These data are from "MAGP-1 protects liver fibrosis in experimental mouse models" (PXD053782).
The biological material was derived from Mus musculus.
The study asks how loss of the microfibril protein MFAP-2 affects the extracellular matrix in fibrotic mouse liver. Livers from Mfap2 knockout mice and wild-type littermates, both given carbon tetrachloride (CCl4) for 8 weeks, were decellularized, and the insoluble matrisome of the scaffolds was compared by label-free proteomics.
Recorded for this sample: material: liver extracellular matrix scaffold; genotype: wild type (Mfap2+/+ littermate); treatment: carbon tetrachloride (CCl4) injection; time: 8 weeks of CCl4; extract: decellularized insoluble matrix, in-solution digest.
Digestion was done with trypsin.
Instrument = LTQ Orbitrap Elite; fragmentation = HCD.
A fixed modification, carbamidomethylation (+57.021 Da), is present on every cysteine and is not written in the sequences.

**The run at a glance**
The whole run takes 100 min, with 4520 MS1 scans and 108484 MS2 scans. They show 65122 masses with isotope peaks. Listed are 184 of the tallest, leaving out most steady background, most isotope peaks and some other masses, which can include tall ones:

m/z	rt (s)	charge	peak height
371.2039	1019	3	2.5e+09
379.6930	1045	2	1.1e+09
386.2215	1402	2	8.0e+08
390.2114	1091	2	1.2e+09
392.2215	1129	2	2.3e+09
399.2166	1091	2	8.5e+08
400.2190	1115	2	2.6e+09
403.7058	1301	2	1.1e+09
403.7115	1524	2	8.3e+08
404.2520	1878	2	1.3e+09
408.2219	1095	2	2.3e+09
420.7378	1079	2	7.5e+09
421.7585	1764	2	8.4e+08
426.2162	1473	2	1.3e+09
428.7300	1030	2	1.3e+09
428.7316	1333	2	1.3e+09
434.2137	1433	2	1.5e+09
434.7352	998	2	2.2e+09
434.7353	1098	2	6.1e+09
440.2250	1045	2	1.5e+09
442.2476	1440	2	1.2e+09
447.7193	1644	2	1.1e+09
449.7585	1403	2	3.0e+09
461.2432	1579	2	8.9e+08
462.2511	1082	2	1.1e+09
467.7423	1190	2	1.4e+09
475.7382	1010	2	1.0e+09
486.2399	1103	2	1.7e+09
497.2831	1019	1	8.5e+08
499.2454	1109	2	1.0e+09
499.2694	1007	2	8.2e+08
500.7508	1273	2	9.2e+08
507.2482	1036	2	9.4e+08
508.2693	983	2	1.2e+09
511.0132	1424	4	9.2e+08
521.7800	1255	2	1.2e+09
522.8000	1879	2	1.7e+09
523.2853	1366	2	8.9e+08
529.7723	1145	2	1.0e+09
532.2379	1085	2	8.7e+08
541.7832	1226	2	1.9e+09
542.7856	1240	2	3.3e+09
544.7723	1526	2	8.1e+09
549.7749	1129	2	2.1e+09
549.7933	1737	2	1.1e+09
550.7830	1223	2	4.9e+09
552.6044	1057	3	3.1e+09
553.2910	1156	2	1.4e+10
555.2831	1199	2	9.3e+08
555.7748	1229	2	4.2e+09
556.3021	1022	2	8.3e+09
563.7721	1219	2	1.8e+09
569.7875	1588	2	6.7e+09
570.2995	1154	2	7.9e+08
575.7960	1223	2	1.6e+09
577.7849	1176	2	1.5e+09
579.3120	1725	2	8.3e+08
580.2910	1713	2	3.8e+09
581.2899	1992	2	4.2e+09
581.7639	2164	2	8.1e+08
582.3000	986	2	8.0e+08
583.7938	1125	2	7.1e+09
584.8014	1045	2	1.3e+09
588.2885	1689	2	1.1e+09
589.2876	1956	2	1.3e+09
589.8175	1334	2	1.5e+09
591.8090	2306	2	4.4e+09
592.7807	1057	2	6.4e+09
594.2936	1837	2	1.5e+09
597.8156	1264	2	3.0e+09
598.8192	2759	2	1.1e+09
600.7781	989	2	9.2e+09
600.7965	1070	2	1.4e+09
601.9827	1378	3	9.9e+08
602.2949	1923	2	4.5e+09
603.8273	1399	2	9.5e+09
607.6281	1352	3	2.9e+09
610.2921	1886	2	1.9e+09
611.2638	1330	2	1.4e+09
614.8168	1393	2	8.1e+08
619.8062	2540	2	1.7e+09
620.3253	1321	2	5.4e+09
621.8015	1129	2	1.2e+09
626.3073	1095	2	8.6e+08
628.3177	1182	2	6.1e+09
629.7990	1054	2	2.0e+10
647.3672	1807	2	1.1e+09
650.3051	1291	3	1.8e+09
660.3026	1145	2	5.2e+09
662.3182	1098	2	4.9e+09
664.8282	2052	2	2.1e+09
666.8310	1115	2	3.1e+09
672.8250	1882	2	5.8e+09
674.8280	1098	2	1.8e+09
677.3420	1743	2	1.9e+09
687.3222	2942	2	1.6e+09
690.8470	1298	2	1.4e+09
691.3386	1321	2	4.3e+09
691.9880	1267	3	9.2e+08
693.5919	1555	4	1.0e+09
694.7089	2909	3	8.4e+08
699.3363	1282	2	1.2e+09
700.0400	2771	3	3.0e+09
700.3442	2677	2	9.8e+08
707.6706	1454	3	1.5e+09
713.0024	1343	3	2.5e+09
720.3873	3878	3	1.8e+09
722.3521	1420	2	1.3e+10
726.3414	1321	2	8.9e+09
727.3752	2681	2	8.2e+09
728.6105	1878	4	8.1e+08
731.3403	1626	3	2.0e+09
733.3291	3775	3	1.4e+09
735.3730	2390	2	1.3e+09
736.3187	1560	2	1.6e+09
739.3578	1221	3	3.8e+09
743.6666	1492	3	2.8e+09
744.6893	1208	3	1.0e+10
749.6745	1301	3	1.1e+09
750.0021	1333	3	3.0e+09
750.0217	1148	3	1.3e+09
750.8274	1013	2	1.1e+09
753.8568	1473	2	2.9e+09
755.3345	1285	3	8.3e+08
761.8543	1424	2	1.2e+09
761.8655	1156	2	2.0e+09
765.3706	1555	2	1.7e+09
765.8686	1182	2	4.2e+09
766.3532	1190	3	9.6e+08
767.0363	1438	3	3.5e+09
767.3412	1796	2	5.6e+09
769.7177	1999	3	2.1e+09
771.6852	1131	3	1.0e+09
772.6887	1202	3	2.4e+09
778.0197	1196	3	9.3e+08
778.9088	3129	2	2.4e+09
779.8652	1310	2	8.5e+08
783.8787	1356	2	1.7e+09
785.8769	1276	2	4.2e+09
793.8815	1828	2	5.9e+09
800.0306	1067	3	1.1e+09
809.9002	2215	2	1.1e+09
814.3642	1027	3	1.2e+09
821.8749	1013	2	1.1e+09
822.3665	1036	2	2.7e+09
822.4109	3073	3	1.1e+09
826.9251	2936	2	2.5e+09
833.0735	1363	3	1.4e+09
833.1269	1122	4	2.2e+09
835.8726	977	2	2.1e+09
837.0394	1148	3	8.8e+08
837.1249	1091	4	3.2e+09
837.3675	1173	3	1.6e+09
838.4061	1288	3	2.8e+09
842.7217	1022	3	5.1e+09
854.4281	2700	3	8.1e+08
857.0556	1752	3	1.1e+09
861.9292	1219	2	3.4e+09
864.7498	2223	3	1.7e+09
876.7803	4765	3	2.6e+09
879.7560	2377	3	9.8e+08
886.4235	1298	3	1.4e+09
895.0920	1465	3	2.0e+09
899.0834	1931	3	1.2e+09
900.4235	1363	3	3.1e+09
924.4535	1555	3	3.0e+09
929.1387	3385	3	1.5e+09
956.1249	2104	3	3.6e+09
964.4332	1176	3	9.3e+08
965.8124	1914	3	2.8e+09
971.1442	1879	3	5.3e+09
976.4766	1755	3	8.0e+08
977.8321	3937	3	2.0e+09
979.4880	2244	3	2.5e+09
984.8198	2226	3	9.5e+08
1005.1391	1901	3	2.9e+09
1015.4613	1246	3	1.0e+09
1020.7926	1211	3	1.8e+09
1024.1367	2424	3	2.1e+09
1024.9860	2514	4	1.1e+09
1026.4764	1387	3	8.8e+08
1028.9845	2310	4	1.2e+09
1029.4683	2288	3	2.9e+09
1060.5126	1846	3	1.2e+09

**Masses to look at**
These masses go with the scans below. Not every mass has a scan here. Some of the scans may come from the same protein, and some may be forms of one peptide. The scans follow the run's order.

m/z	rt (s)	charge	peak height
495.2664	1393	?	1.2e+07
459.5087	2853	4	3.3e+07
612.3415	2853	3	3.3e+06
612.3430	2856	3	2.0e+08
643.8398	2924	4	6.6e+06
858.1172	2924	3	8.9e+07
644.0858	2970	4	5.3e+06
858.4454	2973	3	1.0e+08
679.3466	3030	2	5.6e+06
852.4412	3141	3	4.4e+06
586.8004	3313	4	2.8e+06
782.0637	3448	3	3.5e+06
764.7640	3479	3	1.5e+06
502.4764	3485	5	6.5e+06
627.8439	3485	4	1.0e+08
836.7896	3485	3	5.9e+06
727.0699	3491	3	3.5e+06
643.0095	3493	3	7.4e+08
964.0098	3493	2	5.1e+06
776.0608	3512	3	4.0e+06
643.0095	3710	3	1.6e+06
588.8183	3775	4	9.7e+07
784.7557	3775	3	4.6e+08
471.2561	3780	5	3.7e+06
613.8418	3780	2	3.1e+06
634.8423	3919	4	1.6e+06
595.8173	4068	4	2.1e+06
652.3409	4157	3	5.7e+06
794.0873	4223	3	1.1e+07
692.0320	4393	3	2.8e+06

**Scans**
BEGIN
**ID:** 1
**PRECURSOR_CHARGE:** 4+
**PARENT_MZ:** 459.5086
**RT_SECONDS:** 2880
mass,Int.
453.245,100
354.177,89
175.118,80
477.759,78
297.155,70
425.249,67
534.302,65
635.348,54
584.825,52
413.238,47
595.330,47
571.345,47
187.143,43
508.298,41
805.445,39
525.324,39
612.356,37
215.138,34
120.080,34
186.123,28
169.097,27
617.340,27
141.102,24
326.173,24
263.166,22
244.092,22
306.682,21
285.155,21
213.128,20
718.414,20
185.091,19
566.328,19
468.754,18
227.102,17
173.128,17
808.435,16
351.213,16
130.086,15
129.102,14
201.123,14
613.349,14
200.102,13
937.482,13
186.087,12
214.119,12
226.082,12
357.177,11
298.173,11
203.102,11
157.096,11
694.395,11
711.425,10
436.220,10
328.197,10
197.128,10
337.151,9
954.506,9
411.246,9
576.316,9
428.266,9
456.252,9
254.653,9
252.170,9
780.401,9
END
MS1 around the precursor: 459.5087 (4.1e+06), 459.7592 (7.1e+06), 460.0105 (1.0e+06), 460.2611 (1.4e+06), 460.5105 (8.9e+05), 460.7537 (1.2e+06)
Top candidate: PAQGVITTLENVSPPRR (confident)
Fragment matches: y(1) (175.118) | y(4) (525.324) | y(4)^2 (263.166) | y(5) (612.356) | y(5)^2 (306.682) | y(6) (711.425) | y(7)^2 (413.238) | y(8) (954.506) | y(8)^2 (477.759) | y(9)^2 (534.302) | y(10)^2 (584.825) | y(11)^2 (635.348) | b(2) (169.097) | b(3) (297.155) | b(4) (354.177) | b(5) (453.245) | b(6) (566.328) | y(3)-NH3 (411.246) | y(4)-NH3 (508.298) | y(4)-NH3^2 (254.653) | y(5)-NH3 (595.330) | y(6)-NH3 (694.395) | y(7)-NH3 (808.435) | y(8)-NH3 (937.482) | y(8)-H2O^2 (468.754) | y(10)-NH3^2 (576.316) | b(4)-NH3 (337.151) | b(5)-NH3 (436.220) | a(2) (141.102) | a(5) (425.249) | internal-GV-CO (129.102) | internal-GV (157.096) | internal-SP (185.091) | internal-QG (186.087) | internal-NV-CO (186.123) | internal-IT-CO (187.143) | internal-IT-H2O (197.128) | internal-AQ (200.102) | internal-TT (203.102) | internal-NV (214.119) | internal-IT (215.138) | internal-EN-H2O (226.082) | internal-EN (244.092) | internal-QGV (285.155) | internal-PPR (351.213) | internal-LEN (357.177)

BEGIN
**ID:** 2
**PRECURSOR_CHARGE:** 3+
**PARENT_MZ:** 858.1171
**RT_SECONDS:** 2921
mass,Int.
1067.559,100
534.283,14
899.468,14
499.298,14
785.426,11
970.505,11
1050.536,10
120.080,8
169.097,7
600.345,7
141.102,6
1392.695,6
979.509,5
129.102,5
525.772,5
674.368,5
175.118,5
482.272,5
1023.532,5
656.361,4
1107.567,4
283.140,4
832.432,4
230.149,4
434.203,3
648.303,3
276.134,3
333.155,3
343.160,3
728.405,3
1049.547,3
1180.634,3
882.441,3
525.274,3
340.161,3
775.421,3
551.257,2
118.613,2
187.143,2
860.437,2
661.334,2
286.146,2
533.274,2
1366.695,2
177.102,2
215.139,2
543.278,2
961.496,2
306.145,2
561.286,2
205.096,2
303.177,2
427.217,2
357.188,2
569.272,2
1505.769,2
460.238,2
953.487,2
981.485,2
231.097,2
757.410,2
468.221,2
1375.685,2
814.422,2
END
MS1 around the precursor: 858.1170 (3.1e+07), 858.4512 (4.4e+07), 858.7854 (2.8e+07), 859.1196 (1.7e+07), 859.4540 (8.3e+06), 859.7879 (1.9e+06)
Top candidate: TKTETITGFQVDAIPANGQTPVQR (confident)
Fragment matches: y(1) (175.118) | y(2) (303.177) | y(4) (499.298) | y(5) (600.345) | y(6) (728.405) | y(7) (785.426) | y(8) (899.468) | y(9) (970.505) | y(10) (1067.559) | y(10)^2 (534.283) | y(11) (1180.634) | y(13) (1366.695) | b(2) (230.149) | b(4) (460.238) | b(5) (561.286) | b(6) (674.368) | b(7) (775.421) | b(8) (832.432) | b(9) (979.509) | b(10) (1107.567) | b(12)^2 (661.334) | b(13) (1392.695) | b(14) (1505.769) | y(4)-NH3 (482.272) | y(8)-NH3 (882.441) | y(9)-NH3 (953.487) | y(10)-H2O (1049.547) | y(10)-NH3 (1050.536) | y(10)-H2O^2 (525.274) | y(10)-NH3^2 (525.772) | b(5)-H2O (543.278) | b(6)-H2O (656.361) | b(7)-H2O (757.410) | b(8)-H2O (814.422) | b(9)-H2O (961.496) | b(13)-NH3 (1375.685) | internal-PA-CO (141.102) | internal-PA (169.097) | internal-GF-CO (177.102) | internal-TI-CO (187.143) | internal-GF (205.096) | internal-TI (215.139) | internal-TE (231.097) | internal-FQ (276.134) | internal-PAN (283.140) | internal-TGF (306.145) | internal-GFQ (333.155) | internal-PANG (340.161) | internal-QVD (343.160) | internal-TGFQ (434.203) | internal-PANGQ (468.221) | Imm-F (120.080)

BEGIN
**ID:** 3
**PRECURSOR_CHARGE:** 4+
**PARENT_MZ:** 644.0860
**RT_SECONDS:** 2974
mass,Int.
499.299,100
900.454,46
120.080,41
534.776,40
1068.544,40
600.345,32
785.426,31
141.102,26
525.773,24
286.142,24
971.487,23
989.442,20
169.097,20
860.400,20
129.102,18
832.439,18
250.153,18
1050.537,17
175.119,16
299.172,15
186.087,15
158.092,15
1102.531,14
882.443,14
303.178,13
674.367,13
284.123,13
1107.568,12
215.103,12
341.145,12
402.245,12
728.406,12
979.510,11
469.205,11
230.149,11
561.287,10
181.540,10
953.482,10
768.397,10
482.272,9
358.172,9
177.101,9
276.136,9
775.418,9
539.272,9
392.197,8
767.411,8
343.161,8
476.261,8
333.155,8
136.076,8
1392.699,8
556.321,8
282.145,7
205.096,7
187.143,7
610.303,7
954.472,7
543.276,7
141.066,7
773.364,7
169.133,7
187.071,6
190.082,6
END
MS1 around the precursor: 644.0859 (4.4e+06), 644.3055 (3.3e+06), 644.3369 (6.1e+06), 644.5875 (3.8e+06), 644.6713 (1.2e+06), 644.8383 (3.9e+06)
Compared with scan 2, this peptide measures about 0.99 Da heavier. Recurring here: scan 2's b(10), b(13), y(1), y(2), y(4), y(5), y(6) and y(7). Moved by the same mass, divided by the ion's charge: scan 2's y(8) to 900.454, y(9) to 971.487, y(10) to 1068.544, y(10)^2 to 534.776.
Top candidate: TKTETITGFQVDAIPAN[+0.9840]GQTPVQR (confident)
Fragment matches: y(1) (175.119) | y(2) (303.178) | y(3) (402.245) | y(4) (499.299) | y(4)^2 (250.153) | y(5) (600.345) | y(6) (728.406) | y(7) (785.426) | y(8) (900.454) | y(9) (971.487) | y(10) (1068.544) | y(10)^2 (534.776) | b(2) (230.149) | b(5) (561.287) | b(6) (674.367) | b(7) (775.418) | b(8) (832.439) | b(9) (979.510) | b(10) (1107.568) | b(13) (1392.699) | y(1)-NH3 (158.092) | y(4)-NH3 (482.272) | y(7)-H2O (767.411) | y(7)-NH3 (768.397) | y(8)-H2O (882.443) | y(9)-H2O (953.482) | y(9)-NH3 (954.472) | y(10)-H2O (1050.537) | y(10)-H2O^2 (525.773) | b(5)-H2O (543.276) | internal-PA-CO (141.102) | internal-PA (169.097) | internal-GF-CO (177.101) | internal-GQ (186.087) | internal-DA (187.071) | internal-GF (205.096) | internal-VD (215.103) | internal-FQ (276.136) | internal-PAN[+0.9840] (284.123) | internal-VDA (286.142) | internal-GFQ (333.155) | internal-PAN[+0.9840]G (341.145) | internal-QVD (343.161) | internal-PAN[+0.9840]GQ (469.205) | Imm-F (120.080)

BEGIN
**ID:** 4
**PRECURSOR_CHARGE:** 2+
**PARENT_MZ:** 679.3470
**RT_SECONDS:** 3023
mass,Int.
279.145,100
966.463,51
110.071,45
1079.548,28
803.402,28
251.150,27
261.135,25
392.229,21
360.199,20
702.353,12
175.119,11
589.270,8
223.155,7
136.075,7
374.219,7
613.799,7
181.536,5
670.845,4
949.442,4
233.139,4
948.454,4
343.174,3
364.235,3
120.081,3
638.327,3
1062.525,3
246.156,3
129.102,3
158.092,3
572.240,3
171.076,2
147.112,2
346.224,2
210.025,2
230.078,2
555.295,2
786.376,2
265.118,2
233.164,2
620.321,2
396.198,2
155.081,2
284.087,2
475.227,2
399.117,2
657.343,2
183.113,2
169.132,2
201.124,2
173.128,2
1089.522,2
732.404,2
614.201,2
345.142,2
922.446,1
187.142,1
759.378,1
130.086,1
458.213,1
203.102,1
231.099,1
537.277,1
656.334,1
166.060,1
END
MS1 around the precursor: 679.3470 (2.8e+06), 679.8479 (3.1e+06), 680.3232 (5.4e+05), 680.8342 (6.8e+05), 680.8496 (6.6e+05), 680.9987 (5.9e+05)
Top candidate: [+27.9949]-IHLYTLNDNAR (probable)
Fragment matches: y(1) (175.119) | y(2) (246.156) | y(3) (360.199) | y(4) (475.227) | y(5) (589.270) | y(6) (702.353) | y(7) (803.402) | y(8) (966.463) | y(9) (1079.548) | b(2) (279.145) | b(3) (392.229) | b(4) (555.295) | b(5) (656.334) | y(1)-NH3 (158.092) | y(3)-NH3 (343.174) | y(5)-NH3 (572.240) | y(7)-NH3 (786.376) | y(8)-H2O (948.454) | y(8)-NH3 (949.442) | y(9)-NH3 (1062.525) | b(2)-H2O (261.135) | b(3)-H2O (374.219) | b(4)-H2O (537.277) | b(5)-H2O (638.327) | a(2) (251.150) | a(3) (364.235) | internal-ND (230.078) | internal-YT (265.118) | Imm-H (110.071) | Imm-Y (136.075)

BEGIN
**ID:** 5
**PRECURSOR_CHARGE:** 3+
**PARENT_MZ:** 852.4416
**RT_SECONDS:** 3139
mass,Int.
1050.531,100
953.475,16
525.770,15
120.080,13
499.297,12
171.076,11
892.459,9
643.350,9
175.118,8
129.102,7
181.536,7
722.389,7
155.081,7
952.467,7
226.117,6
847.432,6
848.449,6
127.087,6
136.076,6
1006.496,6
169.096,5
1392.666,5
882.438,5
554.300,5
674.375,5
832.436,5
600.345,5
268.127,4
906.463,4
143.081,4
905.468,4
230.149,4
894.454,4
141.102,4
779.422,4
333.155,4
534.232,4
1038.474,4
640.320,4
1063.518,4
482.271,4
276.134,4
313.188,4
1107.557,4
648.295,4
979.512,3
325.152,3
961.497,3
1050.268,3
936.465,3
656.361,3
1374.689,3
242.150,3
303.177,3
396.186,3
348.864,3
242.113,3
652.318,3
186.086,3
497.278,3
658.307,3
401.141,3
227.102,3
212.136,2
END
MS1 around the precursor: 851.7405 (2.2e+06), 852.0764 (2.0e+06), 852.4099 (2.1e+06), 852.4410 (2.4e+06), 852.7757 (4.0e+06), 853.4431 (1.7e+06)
Top candidate: TKTETITGFQVDAIPANGQ[-17.0265]TPVQR (possible) or TKTETITGFQVDAIPAN[-17.0265]GQTPVQR (unlikely)
Fragment matches under the best match: y(1) (175.118) | y(2) (303.177) | y(4) (499.297) | y(5) (600.345) | y(8) (882.438) | y(9) (953.475) | y(10) (1050.531) | y(10)^2 (525.770) | b(2) (230.149) | b(6) (674.375) | b(8) (832.436) | b(9) (979.512) | b(10) (1107.557) | b(17)^2 (894.454) | y(4)-NH3 (482.271) | b(2)-H2O (212.136) | b(3)-H2O (313.188) | b(6)-H2O (656.361) | b(9)-H2O (961.497) | b(13)-H2O (1374.689) | internal-PA-CO (141.102) | internal-PA (169.096) | internal-AN (186.086) | internal-FQ (276.134) | internal-GFQ (333.155) | Imm-F (120.080)

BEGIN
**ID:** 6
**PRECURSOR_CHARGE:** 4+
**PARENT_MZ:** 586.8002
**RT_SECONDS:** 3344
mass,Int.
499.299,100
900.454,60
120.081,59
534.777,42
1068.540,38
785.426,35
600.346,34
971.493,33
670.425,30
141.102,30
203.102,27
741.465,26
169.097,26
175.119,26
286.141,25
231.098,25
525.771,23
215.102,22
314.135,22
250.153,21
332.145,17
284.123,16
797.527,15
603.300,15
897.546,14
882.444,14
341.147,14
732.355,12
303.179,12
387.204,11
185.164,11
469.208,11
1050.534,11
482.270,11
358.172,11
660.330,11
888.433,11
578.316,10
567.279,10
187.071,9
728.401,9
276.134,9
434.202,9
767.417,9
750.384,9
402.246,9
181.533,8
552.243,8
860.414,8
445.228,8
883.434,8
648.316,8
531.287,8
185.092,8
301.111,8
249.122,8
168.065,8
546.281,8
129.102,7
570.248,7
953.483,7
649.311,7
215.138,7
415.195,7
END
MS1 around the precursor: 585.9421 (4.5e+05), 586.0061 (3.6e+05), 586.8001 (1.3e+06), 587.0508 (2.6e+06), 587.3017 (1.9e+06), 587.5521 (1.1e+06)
Against scan 3, the neutral mass is about 229.14 Da lighter. Recurring here: scan 3's y(4)^2, y(5), y(6), y(7), y(8), y(9), y(10) and y(10)^2. Shifted by that mass: scan 3's b(5) to 332.145 (b(3) here), b(6) to 445.228 (b(4) here), b(7) to 546.281 (b(5) here), b(8) to 603.300 (b(6) here).
Top candidate: TETITGFQVDAIPAN[+0.9840]GQTPVQR (confident)
Fragment matches: y(1) (175.119) | y(2) (303.179) | y(3) (402.246) | y(4) (499.299) | y(4)^2 (250.153) | y(5) (600.346) | y(6) (728.401) | y(7) (785.426) | y(8) (900.454) | y(9) (971.493) | y(10) (1068.540) | y(10)^2 (534.777) | b(2) (231.098) | b(3) (332.145) | b(4) (445.228) | b(5) (546.281) | b(6) (603.300) | y(4)-NH3 (482.270) | y(7)-H2O (767.417) | y(8)-H2O (882.444) | y(8)-NH3 (883.434) | y(9)-H2O (953.483) | y(10)-H2O (1050.534) | y(10)-H2O^2 (525.771) | b(3)-H2O (314.135) | b(7)-H2O (732.355) | b(8)-H2O (860.414) | a(2) (203.102) | internal-PA-CO (141.102) | internal-PA (169.097) | internal-DA (187.071) | internal-VD (215.102) | internal-TI (215.138) | internal-FQ (276.134) | internal-PAN[+0.9840] (284.123) | internal-VDA (286.141) | internal-PAN[+0.9840]G (341.147) | internal-TGFQ (434.202) | internal-PAN[+0.9840]GQT (570.248) | Imm-F (120.081)

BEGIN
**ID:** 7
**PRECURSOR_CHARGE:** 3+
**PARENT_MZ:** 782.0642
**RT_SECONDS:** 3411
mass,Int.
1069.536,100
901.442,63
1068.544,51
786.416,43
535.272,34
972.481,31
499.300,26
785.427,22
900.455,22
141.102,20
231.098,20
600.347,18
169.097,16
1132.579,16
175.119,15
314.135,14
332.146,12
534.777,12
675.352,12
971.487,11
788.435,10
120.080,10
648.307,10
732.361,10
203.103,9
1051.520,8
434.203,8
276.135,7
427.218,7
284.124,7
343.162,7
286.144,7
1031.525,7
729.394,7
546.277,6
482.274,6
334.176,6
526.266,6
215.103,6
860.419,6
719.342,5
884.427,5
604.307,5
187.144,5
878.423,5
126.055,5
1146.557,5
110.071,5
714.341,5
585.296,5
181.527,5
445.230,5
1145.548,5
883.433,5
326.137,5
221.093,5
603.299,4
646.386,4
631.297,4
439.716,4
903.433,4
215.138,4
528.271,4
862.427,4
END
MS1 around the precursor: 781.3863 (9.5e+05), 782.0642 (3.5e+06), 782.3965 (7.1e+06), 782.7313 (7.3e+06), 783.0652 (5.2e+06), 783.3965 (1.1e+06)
The same neutral mass as scan 6, at another charge. A modification may sit on another residue here, which would move the fragments between the two sites. Recurring here: scan 6's b(6), y(1), y(4), y(5), y(8), y(9), y(10) and y(10)^2.
Top candidate: TETITGFQVDAIPANGQ[+0.9840]TPVQR (possible) or TETITGFQVDAIPAN[+0.9840]GQTPVQR (possible)
Fragment matches under the best match: y(1) (175.119) | y(4) (499.300) | y(5) (600.347) | y(6) (729.394) | y(7) (786.416) | y(8) (900.455) | y(9) (971.487) | y(10) (1068.544) | y(10)^2 (534.777) | b(2) (231.098) | b(3) (332.146) | b(4) (445.230) | b(5) (546.277) | b(6) (603.299) | b(8) (878.423) | y(4)-NH3 (482.274) | y(8)-NH3 (883.433) | y(10)-NH3 (1051.520) | y(10)-NH3^2 (526.266) | b(3)-H2O (314.135) | b(4)-H2O (427.218) | b(5)-H2O (528.271) | b(7)-H2O (732.361) | b(8)-H2O (860.419) | b(11)-H2O (1145.548) | a(2) (203.103) | internal-PA-CO (141.102) | internal-PA (169.097) | internal-TI-CO (187.144) | internal-VD (215.103) | internal-TI (215.138) | internal-FQ (276.135) | internal-QVD (343.162) | internal-TGFQ (434.203) | Imm-F (120.080) | b(11)-H2O iso1 (1146.557)

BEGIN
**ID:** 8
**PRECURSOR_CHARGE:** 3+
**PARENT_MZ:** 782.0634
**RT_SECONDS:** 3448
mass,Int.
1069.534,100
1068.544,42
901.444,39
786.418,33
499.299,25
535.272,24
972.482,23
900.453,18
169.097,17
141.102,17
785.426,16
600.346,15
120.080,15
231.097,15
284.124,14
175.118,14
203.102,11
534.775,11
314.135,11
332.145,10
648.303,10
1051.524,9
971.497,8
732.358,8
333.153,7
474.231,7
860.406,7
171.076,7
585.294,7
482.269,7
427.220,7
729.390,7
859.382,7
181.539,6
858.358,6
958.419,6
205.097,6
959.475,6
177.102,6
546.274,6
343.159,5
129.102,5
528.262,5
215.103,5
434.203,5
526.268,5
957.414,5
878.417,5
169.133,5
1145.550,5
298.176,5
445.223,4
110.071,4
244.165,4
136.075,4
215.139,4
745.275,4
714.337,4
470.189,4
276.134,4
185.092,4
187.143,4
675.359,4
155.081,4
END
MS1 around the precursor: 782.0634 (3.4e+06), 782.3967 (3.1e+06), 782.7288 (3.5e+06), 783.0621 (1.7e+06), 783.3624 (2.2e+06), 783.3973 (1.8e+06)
Same neutral mass as scan 6, at another charge, but 2 min later. Recurring here: that scan's y(1), y(4), y(5), y(7), y(8), y(9), y(10) and y(10)^2.
Top candidate: TETITGFQVDAIPAN[+0.9840]GQTPVQR (possible) or TETITGFQVDAIPANGQ[+0.9840]TPVQR (possible)
Fragment matches under the best match: y(1) (175.118) | y(4) (499.299) | y(5) (600.346) | y(7) (785.426) | y(8) (900.453) | y(9) (971.497) | y(10) (1068.544) | y(10)^2 (534.775) | b(2) (231.097) | b(3) (332.145) | b(5) (546.274) | b(8) (878.417) | y(4)-NH3 (482.269) | y(10)-NH3 (1051.524) | b(3)-H2O (314.135) | b(4)-H2O (427.220) | b(5)-H2O (528.262) | b(7)-H2O (732.358) | b(8)-H2O (860.406) | b(9)-H2O (959.475) | b(11)-H2O (1145.550) | a(2) (203.102) | internal-PA-CO (141.102) | internal-PA (169.097) | internal-GF-CO (177.102) | internal-TI-CO (187.143) | internal-GF (205.097) | internal-VD (215.103) | internal-TI (215.139) | internal-FQ (276.134) | internal-PAN[+0.9840] (284.124) | internal-TPV (298.176) | internal-GFQ (333.153) | internal-QVD (343.159) | internal-TGFQ (434.203) | Imm-F (120.080)

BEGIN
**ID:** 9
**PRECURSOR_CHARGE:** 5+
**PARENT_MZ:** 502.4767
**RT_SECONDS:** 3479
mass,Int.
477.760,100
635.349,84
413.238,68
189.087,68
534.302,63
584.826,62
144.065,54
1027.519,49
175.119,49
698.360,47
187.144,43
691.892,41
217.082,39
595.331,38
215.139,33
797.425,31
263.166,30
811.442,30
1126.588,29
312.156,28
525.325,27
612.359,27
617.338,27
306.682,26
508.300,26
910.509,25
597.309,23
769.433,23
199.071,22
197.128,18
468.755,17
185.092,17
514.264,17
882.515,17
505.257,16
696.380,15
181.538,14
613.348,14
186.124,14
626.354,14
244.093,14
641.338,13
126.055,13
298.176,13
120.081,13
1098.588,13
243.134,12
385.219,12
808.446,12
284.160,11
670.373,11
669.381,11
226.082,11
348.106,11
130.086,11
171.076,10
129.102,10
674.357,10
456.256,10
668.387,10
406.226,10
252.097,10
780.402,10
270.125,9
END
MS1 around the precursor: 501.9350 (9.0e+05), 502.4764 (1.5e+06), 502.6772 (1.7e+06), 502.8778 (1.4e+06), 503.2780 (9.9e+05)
Relative to scan 1, the neutral mass is about 673.34 Da heavier. Shared peaks include that scan's y(4)^2, y(5), y(5)^2, y(7)^2, y(8)^2, y(9)^2, y(10)^2 and y(11)^2. Shifted by that mass: that scan's b(4) to 1027.519 (b(10) here), b(5) to 1126.588 (b(11) here).
Top candidate: DTLTSRPAQGVITTLENVSPPRR (confident)
Fragment matches: y(1) (175.119) | y(4) (525.325) | y(4)^2 (263.166) | y(5) (612.359) | y(5)^2 (306.682) | y(7)^2 (413.238) | y(8)^2 (477.760) | y(9)^2 (534.302) | y(10)^2 (584.826) | y(11)^2 (635.349) | y(12)^2 (691.892) | b(2) (217.082) | b(10) (1027.519) | b(10)^2 (514.264) | b(11) (1126.588) | y(4)-NH3 (508.300) | y(5)-NH3 (595.331) | y(7)-NH3 (808.446) | y(8)-H2O^2 (468.755) | b(2)-H2O (199.071) | b(3)-H2O (312.156) | b(10)-H2O^2 (505.257) | a(2) (189.087) | a(11) (1098.588) | internal-SP (185.092) | internal-TL-CO (187.144) | internal-TL-H2O (197.128) | internal-TL (215.139) | internal-EN-H2O (226.082) | internal-LE (243.134) | internal-EN (244.093) | internal-VSP (284.160)

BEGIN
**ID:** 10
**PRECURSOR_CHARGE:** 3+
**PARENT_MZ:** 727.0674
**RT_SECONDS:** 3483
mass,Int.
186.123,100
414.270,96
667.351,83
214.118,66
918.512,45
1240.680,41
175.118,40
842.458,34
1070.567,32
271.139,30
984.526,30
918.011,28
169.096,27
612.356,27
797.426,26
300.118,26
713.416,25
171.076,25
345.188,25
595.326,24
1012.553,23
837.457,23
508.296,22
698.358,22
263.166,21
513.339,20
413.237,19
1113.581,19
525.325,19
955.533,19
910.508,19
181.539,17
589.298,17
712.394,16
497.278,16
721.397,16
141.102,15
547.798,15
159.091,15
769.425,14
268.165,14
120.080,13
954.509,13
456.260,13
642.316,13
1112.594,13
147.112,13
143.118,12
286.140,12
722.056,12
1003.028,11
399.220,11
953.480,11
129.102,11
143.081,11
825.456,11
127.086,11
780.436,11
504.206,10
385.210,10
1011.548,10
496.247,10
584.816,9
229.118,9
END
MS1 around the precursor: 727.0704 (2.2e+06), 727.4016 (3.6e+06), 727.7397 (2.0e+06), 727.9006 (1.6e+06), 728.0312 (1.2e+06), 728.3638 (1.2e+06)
Compared with scan 9, the neutral mass is about 329.17 Da lighter. Shared peaks include that scan's y(1), y(4), y(4)^2, y(5), y(7)^2 and y(10)^2. Moved by the same mass: scan 9's b(10) to 698.358 (b(7) here), b(11) to 797.426 (b(8) here).
Top candidate: TSRPAQGVITTLENVSPPRR (confident)
Fragment matches: y(1) (175.118) | y(4) (525.325) | y(4)^2 (263.166) | y(5) (612.356) | y(7) (825.456) | y(7)^2 (413.237) | y(8) (954.509) | y(10)^2 (584.816) | y(17)^2 (918.011) | b(3) (345.188) | b(7) (698.358) | b(8) (797.426) | b(8)^2 (399.220) | b(9) (910.508) | b(10) (1011.548) | b(11) (1112.594) | y(4)-NH3 (508.296) | y(5)-NH3 (595.326) | b(2)-H2O (171.076) | b(5)-NH3 (496.247) | b(10)-H2O^2 (497.278) | b(11)-H2O^2 (547.798) | a(8) (769.425) | precursor-NH3^3 (721.397) | y(17)^2 iso1 (918.512)

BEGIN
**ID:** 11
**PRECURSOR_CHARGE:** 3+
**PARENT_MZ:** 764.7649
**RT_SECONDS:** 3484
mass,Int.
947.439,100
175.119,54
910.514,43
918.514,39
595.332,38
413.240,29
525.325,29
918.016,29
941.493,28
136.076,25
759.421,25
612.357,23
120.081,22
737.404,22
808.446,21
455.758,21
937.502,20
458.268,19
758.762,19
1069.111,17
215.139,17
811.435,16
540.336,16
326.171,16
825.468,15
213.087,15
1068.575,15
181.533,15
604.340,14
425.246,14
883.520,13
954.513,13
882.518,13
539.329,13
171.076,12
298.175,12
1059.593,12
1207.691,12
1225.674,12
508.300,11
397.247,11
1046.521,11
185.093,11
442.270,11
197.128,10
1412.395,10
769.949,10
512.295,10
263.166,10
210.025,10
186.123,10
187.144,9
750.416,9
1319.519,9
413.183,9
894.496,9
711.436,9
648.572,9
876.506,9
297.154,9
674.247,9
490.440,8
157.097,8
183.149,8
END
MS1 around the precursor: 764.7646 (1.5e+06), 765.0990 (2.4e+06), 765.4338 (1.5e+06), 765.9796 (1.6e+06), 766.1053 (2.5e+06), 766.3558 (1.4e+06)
Relative to scan 10, the neutral mass is about 113.09 Da heavier. Recurring here: that scan's y(1), y(4), y(4)^2, y(5), y(7), y(7)^2, y(8) and y(17)^2. Moved by the same mass, divided by the ion's charge: that scan's b(7) to 811.435 (b(8) here), b(8) to 910.514 (b(9) here), b(8)^2 to 455.758 (b(9)^2 here), b(11) to 1225.674 (b(12) here).
Top candidate: LTSRPAQGVITTLENVSPPRR (confident)
Fragment matches: y(1) (175.119) | y(4) (525.325) | y(4)^2 (263.166) | y(5) (612.357) | y(6) (711.436) | y(7) (825.468) | y(7)^2 (413.240) | y(8) (954.513) | y(14)^2 (769.949) | y(17)^2 (918.016) | b(2) (215.139) | b(4) (458.268) | b(8) (811.435) | b(9) (910.514) | b(9)^2 (455.758) | b(10)^2 (512.295) | b(12) (1225.674) | b(20)^2 (1059.593) | y(4)-NH3 (508.300) | y(5)-NH3 (595.332) | y(5)-NH3^2 (298.175) | y(7)-NH3 (808.446) | y(8)-NH3 (937.502) | b(2)-H2O (197.128) | b(7)-NH3 (737.404) | b(12)-H2O (1207.691) | b(12)-H2O^2 (604.340) | a(2) (187.144) | a(9) (882.518) | precursor-H2O^3 (758.762) | internal-GV (157.097) | internal-SP (185.093) | internal-PAQ (297.154) | a(9) iso1 (883.520) | y(17)^2 iso1 (918.514)

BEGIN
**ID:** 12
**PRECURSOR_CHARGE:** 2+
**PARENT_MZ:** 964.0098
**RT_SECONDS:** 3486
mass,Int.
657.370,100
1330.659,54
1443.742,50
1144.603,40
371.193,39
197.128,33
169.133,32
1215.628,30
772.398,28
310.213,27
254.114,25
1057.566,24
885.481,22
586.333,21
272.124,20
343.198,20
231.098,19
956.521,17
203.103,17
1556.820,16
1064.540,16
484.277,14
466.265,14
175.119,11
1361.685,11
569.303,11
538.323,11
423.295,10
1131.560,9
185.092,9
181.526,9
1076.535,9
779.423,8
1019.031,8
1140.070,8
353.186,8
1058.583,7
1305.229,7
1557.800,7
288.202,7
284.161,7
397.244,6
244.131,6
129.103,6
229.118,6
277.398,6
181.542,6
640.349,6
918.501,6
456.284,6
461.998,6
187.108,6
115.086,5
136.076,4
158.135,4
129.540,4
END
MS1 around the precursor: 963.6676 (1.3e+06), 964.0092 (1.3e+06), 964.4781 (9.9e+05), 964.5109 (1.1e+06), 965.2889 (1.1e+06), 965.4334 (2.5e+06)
Top candidate: SSPVIIDASTAIDAPSNLR (confident)
Fragment matches: y(1) (175.119) | y(2) (288.202) | y(5) (586.333) | y(6) (657.370) | y(7) (772.398) | y(8) (885.481) | y(9) (956.521) | y(10) (1057.566) | y(11) (1144.603) | y(12) (1215.628) | y(13) (1330.659) | y(14) (1443.742) | y(15) (1556.820) | b(3) (272.124) | b(4) (371.193) | b(5) (484.277) | y(5)-NH3 (569.303) | y(6)-NH3 (640.349) | b(3)-H2O (254.114) | b(4)-H2O (353.186) | b(5)-H2O (466.265) | a(3) (244.131) | a(4) (343.198) | a(5) (456.284) | internal-PV-CO (169.133) | internal-SP (185.092) | internal-PV (197.128) | internal-ID (229.118) | internal-SPV (284.161) | internal-PVI (310.213) | internal-SPVI (397.244) | internal-PVII (423.295) | internal-PVIID (538.323)

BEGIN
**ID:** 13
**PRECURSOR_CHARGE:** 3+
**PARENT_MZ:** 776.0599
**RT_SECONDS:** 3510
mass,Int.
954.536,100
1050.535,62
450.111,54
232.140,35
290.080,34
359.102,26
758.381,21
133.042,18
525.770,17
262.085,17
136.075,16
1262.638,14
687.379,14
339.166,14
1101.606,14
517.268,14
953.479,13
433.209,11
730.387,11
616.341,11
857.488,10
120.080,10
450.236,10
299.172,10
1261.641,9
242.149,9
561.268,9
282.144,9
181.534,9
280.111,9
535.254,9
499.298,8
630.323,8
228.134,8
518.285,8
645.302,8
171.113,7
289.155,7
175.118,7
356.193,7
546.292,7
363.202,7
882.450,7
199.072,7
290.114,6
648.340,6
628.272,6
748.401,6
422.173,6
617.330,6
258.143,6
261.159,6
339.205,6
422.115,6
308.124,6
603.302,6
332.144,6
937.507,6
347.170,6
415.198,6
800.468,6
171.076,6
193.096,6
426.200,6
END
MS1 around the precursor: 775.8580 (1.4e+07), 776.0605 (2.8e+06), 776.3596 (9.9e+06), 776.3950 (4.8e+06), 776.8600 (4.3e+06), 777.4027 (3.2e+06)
Top candidate: TETITGFQVDAIPAN[-17.0265]GQTPVQR (unlikely) or TETITGFQVDAIPANGQ[-17.0265]TPVQR (unlikely)
Fragment matches under the best match: y(1) (175.118) | y(4) (499.298) | y(8) (882.450) | y(9) (953.479) | y(10) (1050.535) | y(10)^2 (525.770) | b(3) (332.144) | b(6) (603.302) | y(6)-NH3^2 (356.193) | y(8)-NH3^2 (433.209) | Imm-F (120.080)

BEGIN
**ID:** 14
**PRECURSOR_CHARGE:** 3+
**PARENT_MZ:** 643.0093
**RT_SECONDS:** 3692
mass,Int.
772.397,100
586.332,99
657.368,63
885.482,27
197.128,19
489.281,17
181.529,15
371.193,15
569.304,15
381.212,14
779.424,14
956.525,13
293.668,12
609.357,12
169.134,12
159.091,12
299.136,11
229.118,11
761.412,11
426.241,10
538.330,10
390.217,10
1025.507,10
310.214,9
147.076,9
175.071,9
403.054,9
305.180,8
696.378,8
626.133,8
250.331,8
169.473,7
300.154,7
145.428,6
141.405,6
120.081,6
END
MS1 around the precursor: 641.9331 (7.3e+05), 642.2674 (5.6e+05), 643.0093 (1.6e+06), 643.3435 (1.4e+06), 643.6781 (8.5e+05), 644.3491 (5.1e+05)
The same neutral mass as scan 12, in a different charge state, but 3 min later. Shared peaks include scan 12's b(4), y(5), y(6), y(7), y(8) and y(9).
Top candidate: SSPVIIDASTAIDAPSNLR (probable)
Fragment matches: y(4) (489.281) | y(5) (586.332) | y(5)^2 (293.668) | y(6) (657.368) | y(7) (772.397) | y(8) (885.482) | y(9) (956.525) | b(2) (175.071) | b(4) (371.193) | y(5)-NH3 (569.304) | a(2) (147.076) | internal-PV-CO (169.134) | internal-PV (197.128) | internal-ID (229.118) | internal-PSN (299.136) | internal-IDA (300.154) | internal-PVI (310.214)

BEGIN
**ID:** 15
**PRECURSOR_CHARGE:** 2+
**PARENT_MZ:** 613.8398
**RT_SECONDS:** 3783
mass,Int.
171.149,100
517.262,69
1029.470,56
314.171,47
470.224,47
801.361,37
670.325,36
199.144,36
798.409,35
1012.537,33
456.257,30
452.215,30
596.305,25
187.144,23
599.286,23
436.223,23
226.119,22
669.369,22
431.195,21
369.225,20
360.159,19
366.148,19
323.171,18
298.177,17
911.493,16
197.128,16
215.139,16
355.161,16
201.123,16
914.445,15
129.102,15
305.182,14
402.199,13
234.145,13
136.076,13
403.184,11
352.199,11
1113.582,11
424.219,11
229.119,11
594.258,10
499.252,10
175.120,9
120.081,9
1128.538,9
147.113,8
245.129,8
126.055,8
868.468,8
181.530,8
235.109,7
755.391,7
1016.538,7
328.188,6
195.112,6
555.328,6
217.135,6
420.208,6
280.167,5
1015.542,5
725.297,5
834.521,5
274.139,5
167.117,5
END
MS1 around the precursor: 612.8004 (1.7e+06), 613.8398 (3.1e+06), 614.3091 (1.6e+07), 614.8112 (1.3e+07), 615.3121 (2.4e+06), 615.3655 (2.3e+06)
Top candidate: ITTLENVSPPR (confident)
Fragment matches: y(1) (175.120) | y(3) (369.225) | y(4) (456.257) | y(5) (555.328) | y(6) (669.369) | y(7) (798.409) | y(8) (911.493) | y(9) (1012.537) | y(10) (1113.582) | b(2) (215.139) | y(3)-NH3 (352.199) | b(2)-H2O (197.128) | b(3)-H2O (298.177) | a(2) (187.144)

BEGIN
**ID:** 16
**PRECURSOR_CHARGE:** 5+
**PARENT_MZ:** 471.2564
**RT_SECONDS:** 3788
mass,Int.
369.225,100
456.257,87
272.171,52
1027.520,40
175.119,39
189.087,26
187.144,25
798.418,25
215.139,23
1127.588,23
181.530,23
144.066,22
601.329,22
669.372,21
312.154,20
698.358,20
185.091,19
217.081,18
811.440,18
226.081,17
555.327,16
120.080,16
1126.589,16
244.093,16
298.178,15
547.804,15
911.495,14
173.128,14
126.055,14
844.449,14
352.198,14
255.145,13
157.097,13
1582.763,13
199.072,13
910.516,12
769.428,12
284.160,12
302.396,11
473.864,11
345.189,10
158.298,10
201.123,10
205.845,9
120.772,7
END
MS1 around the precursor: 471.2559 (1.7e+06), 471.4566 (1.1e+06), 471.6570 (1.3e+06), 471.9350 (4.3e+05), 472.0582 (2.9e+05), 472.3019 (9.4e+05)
Compared with scan 9, the neutral mass is about 156.10 Da lighter. Recurring here: that scan's b(2), b(10), b(11) and y(1). Shifted by that mass: scan 9's y(4) to 369.225 (y(3) here), y(5) to 456.257 (y(4) here).
Top candidate: DTLTSRPAQGVITTLENVSPPR (confident)
Fragment matches: y(1) (175.119) | y(2) (272.171) | y(3) (369.225) | y(4) (456.257) | y(5) (555.327) | y(6) (669.372) | y(7) (798.418) | y(8) (911.495) | b(2) (217.081) | b(10) (1027.520) | b(11) (1126.589) | y(2)-NH3 (255.145) | y(3)-NH3 (352.198) | b(2)-H2O (199.072) | b(3)-H2O (312.154) | b(15)-NH3^2 (769.428) | a(2) (189.087) | internal-GV (157.097) | internal-SP (185.091) | internal-TL-CO (187.144) | internal-TL (215.139) | internal-EN-H2O (226.081) | internal-EN (244.093) | internal-VSP (284.160) | internal-TSR (345.189)

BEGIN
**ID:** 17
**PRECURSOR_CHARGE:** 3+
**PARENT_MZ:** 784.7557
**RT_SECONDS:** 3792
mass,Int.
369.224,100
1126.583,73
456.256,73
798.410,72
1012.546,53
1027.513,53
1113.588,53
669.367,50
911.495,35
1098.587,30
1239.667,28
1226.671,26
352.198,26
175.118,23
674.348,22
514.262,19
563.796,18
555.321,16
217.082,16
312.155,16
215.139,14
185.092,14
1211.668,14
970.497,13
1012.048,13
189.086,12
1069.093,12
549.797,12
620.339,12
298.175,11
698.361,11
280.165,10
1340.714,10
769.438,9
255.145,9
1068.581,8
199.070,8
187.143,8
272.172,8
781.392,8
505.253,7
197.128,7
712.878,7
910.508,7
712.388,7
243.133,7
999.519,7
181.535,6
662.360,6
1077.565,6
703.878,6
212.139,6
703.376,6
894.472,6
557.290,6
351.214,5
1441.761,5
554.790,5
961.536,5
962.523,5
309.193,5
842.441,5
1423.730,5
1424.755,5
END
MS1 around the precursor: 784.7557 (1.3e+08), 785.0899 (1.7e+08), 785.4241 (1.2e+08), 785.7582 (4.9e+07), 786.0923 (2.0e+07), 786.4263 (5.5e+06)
The same neutral mass as scan 16, in a different charge state and at about the same time. Recurring here: that scan's y(1), y(2), y(3), y(4), y(5), y(6), y(7) and y(8).
Top candidate: DTLTSRPAQGVITTLENVSPPR (confident)
Fragment matches: y(1) (175.118) | y(2) (272.172) | y(3) (369.224) | y(4) (456.256) | y(5) (555.321) | y(6) (669.367) | y(7) (798.410) | y(8) (911.495) | y(9) (1012.546) | y(10) (1113.588) | y(11) (1226.671) | y(19)^2 (1012.048) | y(20)^2 (1068.581) | b(2) (217.082) | b(6) (674.348) | b(8) (842.441) | b(9) (970.497) | b(10) (1027.513) | b(10)^2 (514.262) | b(11) (1126.583) | b(11)^2 (563.796) | b(12) (1239.667) | b(12)^2 (620.339) | b(13) (1340.714) | b(14) (1441.761) | y(2)-NH3 (255.145) | y(3)-H2O (351.214) | y(3)-NH3 (352.198) | y(8)-NH3 (894.472) | b(2)-H2O (199.070) | b(3)-H2O (312.155) | b(10)-H2O^2 (505.253) | b(11)-H2O^2 (554.790) | b(14)-NH3^2 (712.878) | a(2) (189.086) | a(10) (999.519) | a(11) (1098.587) | a(12) (1211.668) | internal-SP (185.092) | internal-TL-CO (187.143) | internal-TL-H2O (197.128) | internal-TL (215.139) | internal-LE (243.133)

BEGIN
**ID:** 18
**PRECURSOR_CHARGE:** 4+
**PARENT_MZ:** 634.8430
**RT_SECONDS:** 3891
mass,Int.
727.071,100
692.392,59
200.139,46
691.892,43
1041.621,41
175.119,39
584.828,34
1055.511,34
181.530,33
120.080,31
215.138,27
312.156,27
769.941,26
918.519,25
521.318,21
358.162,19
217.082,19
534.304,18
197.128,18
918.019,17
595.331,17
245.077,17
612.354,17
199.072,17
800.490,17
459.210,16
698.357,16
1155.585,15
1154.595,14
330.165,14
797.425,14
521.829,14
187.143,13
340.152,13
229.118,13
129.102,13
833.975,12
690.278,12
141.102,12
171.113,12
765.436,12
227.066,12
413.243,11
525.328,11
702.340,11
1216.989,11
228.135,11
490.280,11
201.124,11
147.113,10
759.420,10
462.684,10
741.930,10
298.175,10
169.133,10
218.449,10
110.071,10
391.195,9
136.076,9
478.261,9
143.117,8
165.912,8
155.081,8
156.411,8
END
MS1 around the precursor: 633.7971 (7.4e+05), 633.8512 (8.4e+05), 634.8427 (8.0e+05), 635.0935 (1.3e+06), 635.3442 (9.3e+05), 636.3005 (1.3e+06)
Relative to scan 9, this peptide measures about 28.00 Da heavier. Shared peaks include scan 9's y(1), y(4), y(5), y(7)^2, y(9)^2, y(10)^2 and y(12)^2. Moved by the same mass: that scan's b(2) to 245.077, b(10) to 1055.511, b(11) to 1154.595.
Top candidate: [+27.9949]-DTLTSRPAQGVITTLENVSPPRR (likely)
Fragment matches: y(1) (175.119) | y(4) (525.328) | y(5) (612.354) | y(7)^2 (413.243) | y(9)^2 (534.304) | y(10)^2 (584.828) | y(12)^2 (691.892) | y(14)^2 (769.941) | y(15)^2 (833.975) | y(17)^2 (918.019) | y(20)^3 (727.071) | b(2) (245.077) | b(3) (358.162) | b(4) (459.210) | b(6) (702.340) | b(10) (1055.511) | b(11) (1154.595) | y(5)-NH3 (595.331) | b(2)-H2O (227.066) | b(3)-H2O (340.152) | b(7)-H2O^2 (391.195) | a(2) (217.082) | a(3) (330.165) | internal-TL-CO (187.143) | internal-TL-H2O (197.128) | internal-TL (215.138) | y(12)^2 iso1 (692.392) | y(17)^2 iso1 (918.519)

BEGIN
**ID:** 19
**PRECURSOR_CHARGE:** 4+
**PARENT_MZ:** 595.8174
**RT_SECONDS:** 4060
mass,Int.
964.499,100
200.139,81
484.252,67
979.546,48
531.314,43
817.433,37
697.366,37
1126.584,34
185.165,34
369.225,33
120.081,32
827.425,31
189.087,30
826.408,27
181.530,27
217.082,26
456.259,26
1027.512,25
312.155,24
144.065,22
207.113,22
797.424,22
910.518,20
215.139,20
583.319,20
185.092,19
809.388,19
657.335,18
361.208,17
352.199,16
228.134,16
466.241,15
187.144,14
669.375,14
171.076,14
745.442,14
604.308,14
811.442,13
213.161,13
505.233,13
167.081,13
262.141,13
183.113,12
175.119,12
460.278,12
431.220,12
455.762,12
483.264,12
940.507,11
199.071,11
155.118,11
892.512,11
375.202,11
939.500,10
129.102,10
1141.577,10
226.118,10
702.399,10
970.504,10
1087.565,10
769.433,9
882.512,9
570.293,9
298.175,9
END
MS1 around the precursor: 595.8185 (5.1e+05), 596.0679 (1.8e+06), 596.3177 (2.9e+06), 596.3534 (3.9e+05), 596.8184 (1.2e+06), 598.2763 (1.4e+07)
Against scan 16, the neutral mass is about 27.99 Da heavier. The peaks in common include that scan's b(2), b(10), b(11), y(1) and y(3). Shifted by that mass: that scan's y(4) to 484.252, y(5) to 583.319, y(6) to 697.366, y(7) to 826.408, y(8) to 939.500.
Top candidate: DTLTSRPAQGVITTLENVS[+27.9949]PPR (probable)
Fragment matches: y(1) (175.119) | y(3) (369.225) | y(4) (484.252) | y(5) (583.319) | y(6) (697.366) | y(7) (826.408) | y(8) (939.500) | y(10) (1141.577) | b(2) (217.082) | b(4) (431.220) | b(9) (970.504) | b(10) (1027.512) | b(11) (1126.584) | y(3)-NH3 (352.199) | y(4)-H2O (466.241) | y(7)-NH3 (809.388) | b(2)-H2O (199.071) | b(3)-H2O (312.155) | b(18)-NH3^2 (940.507) | a(2) (189.087)

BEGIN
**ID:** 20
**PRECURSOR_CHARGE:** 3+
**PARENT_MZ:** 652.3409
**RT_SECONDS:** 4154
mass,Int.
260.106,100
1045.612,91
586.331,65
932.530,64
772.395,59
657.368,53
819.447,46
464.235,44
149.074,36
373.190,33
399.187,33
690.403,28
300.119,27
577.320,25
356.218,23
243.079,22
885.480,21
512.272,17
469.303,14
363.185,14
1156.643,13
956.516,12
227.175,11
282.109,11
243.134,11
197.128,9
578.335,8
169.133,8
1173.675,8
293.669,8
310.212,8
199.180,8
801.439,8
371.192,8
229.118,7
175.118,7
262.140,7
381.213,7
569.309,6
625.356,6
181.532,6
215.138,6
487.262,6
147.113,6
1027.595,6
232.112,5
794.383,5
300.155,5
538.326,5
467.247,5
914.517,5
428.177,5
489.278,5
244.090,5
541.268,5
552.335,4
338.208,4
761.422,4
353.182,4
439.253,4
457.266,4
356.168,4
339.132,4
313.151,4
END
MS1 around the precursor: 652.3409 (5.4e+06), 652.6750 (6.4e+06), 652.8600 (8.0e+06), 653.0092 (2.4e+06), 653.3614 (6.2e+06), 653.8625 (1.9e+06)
Relative to scan 14, this peptide measures about 27.99 Da heavier. Recurring here: scan 14's y(4), y(5), y(5)^2, y(6), y(7), y(8) and y(9). Shifted by that mass: scan 14's b(4) to 399.187.
Top candidate: [+27.9949]-SSPVIIDASTAIDAPSNLR (likely) or S[+27.9949]SPVIIDASTAIDAPSNLR (unlikely) or SS[+27.9949]PVIIDASTAIDAPSNLR (unlikely)
Fragment matches under the best match: y(1) (175.118) | y(4) (489.278) | y(5) (586.331) | y(5)^2 (293.669) | y(6) (657.368) | y(7) (772.395) | y(8) (885.480) | y(9) (956.516) | b(3) (300.119) | b(4) (399.187) | b(5) (512.272) | b(6) (625.356) | y(5)-NH3 (569.309) | y(16)-H2O^2 (819.447) | b(3)-H2O (282.109) | a(4) (371.192) | internal-IDA (300.155) | internal-PVI (310.212) | internal-PVIID (538.326)

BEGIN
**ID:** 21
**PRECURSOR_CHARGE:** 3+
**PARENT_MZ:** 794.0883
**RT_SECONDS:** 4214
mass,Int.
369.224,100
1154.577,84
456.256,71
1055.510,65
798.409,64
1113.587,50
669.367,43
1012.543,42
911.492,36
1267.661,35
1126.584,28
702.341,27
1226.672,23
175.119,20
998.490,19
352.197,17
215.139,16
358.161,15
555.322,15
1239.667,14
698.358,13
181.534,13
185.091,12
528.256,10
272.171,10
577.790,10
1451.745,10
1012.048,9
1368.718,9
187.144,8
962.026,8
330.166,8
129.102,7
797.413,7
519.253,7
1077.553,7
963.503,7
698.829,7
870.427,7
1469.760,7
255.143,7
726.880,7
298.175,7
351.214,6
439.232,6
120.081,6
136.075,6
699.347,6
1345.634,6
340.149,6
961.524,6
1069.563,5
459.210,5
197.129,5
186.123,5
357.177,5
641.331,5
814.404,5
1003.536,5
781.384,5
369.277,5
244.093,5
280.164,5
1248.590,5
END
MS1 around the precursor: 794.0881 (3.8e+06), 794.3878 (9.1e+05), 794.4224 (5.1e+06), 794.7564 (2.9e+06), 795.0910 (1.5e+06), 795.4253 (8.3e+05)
Relative to scan 16, the neutral mass is about 28.00 Da heavier. Shared peaks include scan 16's y(1), y(2), y(3), y(4), y(5), y(6), y(7) and y(8). Shifted by that mass: that scan's b(10) to 1055.510, b(11) to 1154.577.
Top candidate: [+27.9949]-DTLTSRPAQGVITTLENVSPPR (possible) or DT[+27.9949]LTSRPAQGVITTLENVSPPR (unlikely)
Fragment matches under the best match: y(1) (175.119) | y(2) (272.171) | y(3) (369.224) | y(4) (456.256) | y(5) (555.322) | y(6) (669.367) | y(7) (798.409) | y(8) (911.492) | y(9) (1012.543) | y(10) (1113.587) | y(11) (1226.672) | y(18)^2 (961.524) | y(19)^2 (1012.048) | b(3) (358.161) | b(4) (459.210) | b(6) (702.341) | b(8) (870.427) | b(9) (998.490) | b(10) (1055.510) | b(10)^2 (528.256) | b(11) (1154.577) | b(11)^2 (577.790) | b(12) (1267.661) | b(13) (1368.718) | b(14) (1469.760) | y(2)-NH3 (255.143) | y(3)-H2O (351.214) | y(3)-NH3 (352.197) | y(4)-NH3 (439.232) | y(19)-NH3^2 (1003.536) | b(3)-H2O (340.149) | b(7)-H2O (781.384) | b(10)-H2O^2 (519.253) | b(14)-H2O (1451.745) | a(3) (330.166) | a(11) (1126.584) | a(12) (1239.667) | internal-SP (185.091) | internal-TL-CO (187.144) | internal-TL-H2O (197.129) | internal-TL (215.139) | internal-EN (244.093) | internal-LEN (357.177) | y(18)^2 iso1 (962.026)

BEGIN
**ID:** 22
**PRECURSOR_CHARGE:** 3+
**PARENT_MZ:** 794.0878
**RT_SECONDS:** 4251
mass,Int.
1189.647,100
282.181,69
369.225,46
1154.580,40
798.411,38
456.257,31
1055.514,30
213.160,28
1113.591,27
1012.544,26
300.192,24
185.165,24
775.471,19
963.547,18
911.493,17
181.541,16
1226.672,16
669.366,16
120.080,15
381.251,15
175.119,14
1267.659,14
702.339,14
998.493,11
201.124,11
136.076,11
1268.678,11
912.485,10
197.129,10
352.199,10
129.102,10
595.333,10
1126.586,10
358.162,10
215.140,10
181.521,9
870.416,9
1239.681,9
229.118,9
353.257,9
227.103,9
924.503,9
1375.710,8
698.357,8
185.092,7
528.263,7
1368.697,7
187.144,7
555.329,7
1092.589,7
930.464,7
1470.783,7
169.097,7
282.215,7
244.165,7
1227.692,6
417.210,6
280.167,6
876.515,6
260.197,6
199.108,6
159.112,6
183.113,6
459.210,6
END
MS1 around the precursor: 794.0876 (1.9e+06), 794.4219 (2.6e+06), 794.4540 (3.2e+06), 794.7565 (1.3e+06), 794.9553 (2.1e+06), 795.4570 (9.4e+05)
Compared with scan 16, this peptide measures about 28.00 Da heavier. Recurring here: scan 16's y(1), y(3), y(4), y(5), y(6), y(7) and y(8). Moved by the same mass: scan 16's b(10) to 1055.514, b(11) to 1154.580.
Top candidate: [+27.9949]-DTLTSRPAQGVITTLENVSPPR (possible) or DT[+27.9949]LTSRPAQGVITTLENVSPPR (unlikely)
Fragment matches under the best match: y(1) (175.119) | y(3) (369.225) | y(4) (456.257) | y(5) (555.329) | y(6) (669.366) | y(7) (798.411) | y(8) (911.493) | y(9) (1012.544) | y(10) (1113.591) | y(11) (1226.672) | b(3) (358.162) | b(4) (459.210) | b(6) (702.339) | b(9) (998.493) | b(10) (1055.514) | b(10)^2 (528.263) | b(11) (1154.580) | b(12) (1267.659) | b(13) (1368.697) | y(3)-NH3 (352.199) | a(11) (1126.586)

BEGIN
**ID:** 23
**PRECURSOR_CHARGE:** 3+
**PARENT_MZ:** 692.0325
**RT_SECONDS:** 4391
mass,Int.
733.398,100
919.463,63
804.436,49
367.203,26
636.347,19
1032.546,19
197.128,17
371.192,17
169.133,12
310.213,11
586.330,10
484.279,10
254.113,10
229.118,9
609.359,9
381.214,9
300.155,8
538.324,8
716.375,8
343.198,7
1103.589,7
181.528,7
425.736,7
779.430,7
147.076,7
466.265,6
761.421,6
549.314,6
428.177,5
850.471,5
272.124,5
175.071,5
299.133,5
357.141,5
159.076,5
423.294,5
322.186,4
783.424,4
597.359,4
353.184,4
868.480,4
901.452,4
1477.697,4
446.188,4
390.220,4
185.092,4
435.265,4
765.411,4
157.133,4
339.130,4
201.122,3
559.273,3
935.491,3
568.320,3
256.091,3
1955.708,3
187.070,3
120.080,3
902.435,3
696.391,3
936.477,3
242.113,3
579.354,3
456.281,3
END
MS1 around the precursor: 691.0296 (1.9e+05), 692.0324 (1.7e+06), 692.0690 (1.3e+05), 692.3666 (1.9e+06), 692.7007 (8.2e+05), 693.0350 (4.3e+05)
Against scan 14, this peptide measures about 147.07 Da heavier. Recurring here: scan 14's b(2) and b(4). Shifted by that mass, divided by the ion's charge: scan 14's y(4) to 636.347 (y(5) here), y(5) to 733.398 (y(6) here), y(5)^2 to 367.203 (y(6)^2 here), y(6) to 804.436 (y(7) here), y(7) to 919.463 (y(8) here).
Top candidate: SSPVIIDASTAIDAPSNLRF (confident)
Fragment matches: y(2) (322.186) | y(4) (549.314) | y(5) (636.347) | y(6) (733.398) | y(6)^2 (367.203) | y(7) (804.436) | y(8) (919.463) | y(9) (1032.546) | y(10) (1103.589) | b(2) (175.071) | b(3) (272.124) | b(4) (371.192) | b(5) (484.279) | b(6) (597.359) | b(8) (783.424) | y(6)-NH3 (716.375) | y(8)-H2O (901.452) | y(8)-NH3 (902.435) | b(3)-H2O (254.113) | b(4)-H2O (353.184) | b(5)-H2O (466.265) | b(6)-H2O (579.354) | b(8)-H2O (765.411) | a(2) (147.076) | a(4) (343.198) | a(5) (456.281) | internal-AS (159.076) | internal-PV-CO (169.133) | internal-SP (185.092) | internal-DA (187.070) | internal-PV (197.128) | internal-ID-CO (201.122) | internal-ID (229.118) | internal-PSN (299.133) | internal-IDA (300.155) | internal-PVI (310.213) | internal-PVII (423.294) | internal-PVIID (538.324) | internal-PSNLR (568.320) | internal-PVIIDA (609.359) | Imm-F (120.080)

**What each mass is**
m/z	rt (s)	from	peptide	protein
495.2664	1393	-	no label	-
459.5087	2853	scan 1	PAQGVITTLENVSPPRR	Fn1
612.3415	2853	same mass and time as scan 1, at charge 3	PAQGVITTLENVSPPRR	Fn1
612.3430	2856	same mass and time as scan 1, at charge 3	PAQGVITTLENVSPPRR	Fn1
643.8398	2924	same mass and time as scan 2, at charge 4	TKTETITGFQVDAIPANGQTPVQR	Fn1
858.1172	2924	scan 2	TKTETITGFQVDAIPANGQTPVQR	Fn1
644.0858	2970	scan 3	TKTETITGFQVDAIPAN[+0.9840]GQTPVQR	Fn1
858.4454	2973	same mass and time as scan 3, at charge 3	TKTETITGFQVDAIPAN[+0.9840]GQTPVQR	Fn1
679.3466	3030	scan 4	[+27.9949]-IHLYTLNDNAR	Fn1
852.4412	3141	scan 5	TKTETITGFQVDAIPANGQ[-17.0265]TPVQR (only a guess)	Fn1, if the peptide is right
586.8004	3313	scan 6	TETITGFQVDAIPAN[+0.9840]GQTPVQR	Fn1
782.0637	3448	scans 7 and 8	TETITGFQVDAIPAN[+0.9840]GQTPVQR (site uncertain)	Fn1
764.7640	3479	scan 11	LTSRPAQGVITTLENVSPPRR	Fn1
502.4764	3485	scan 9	DTLTSRPAQGVITTLENVSPPRR	Fn1
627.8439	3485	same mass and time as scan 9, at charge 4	DTLTSRPAQGVITTLENVSPPRR	Fn1
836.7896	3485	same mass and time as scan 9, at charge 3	DTLTSRPAQGVITTLENVSPPRR	Fn1
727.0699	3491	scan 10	TSRPAQGVITTLENVSPPRR	Fn1
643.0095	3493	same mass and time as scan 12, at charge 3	SSPVIIDASTAIDAPSNLR	Fn1
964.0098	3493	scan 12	SSPVIIDASTAIDAPSNLR	Fn1
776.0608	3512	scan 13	TETITGFQVDAIPAN[-17.0265]GQTPVQR (only a guess)	Fn1, if the peptide is right
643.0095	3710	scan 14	SSPVIIDASTAIDAPSNLR	Fn1
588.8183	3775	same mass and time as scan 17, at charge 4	DTLTSRPAQGVITTLENVSPPR	Fn1
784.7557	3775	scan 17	DTLTSRPAQGVITTLENVSPPR	Fn1
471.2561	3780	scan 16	DTLTSRPAQGVITTLENVSPPR	Fn1
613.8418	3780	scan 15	ITTLENVSPPR	Fn1
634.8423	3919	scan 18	[+27.9949]-DTLTSRPAQGVITTLENVSPPRR (uncertain)	Fn1, if the peptide is right
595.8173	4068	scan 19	DTLTSRPAQGVITTLENVS[+27.9949]PPR	Fn1
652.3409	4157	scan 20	[+27.9949]-SSPVIIDASTAIDAPSNLR (site uncertain)	Fn1
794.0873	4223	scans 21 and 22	[+27.9949]-DTLTSRPAQGVITTLENVSPPR (uncertain)	Fn1, if the peptide is right
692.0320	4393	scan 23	SSPVIIDASTAIDAPSNLRF	Fn1

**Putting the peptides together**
- Scans 1, 2, 3, 4, 6, 7, 8, 9, 10, 11, 12, 14, 15, 16, 17, 19, 20 and 23: 11 peptides of Fibronectin (Fn1, P11276). These scans cover residues 1887-1909, 1926-1949 and 1971-2001 of its 2477 residues. Scans 5, 13, 18, 21 and 22 may belong here too.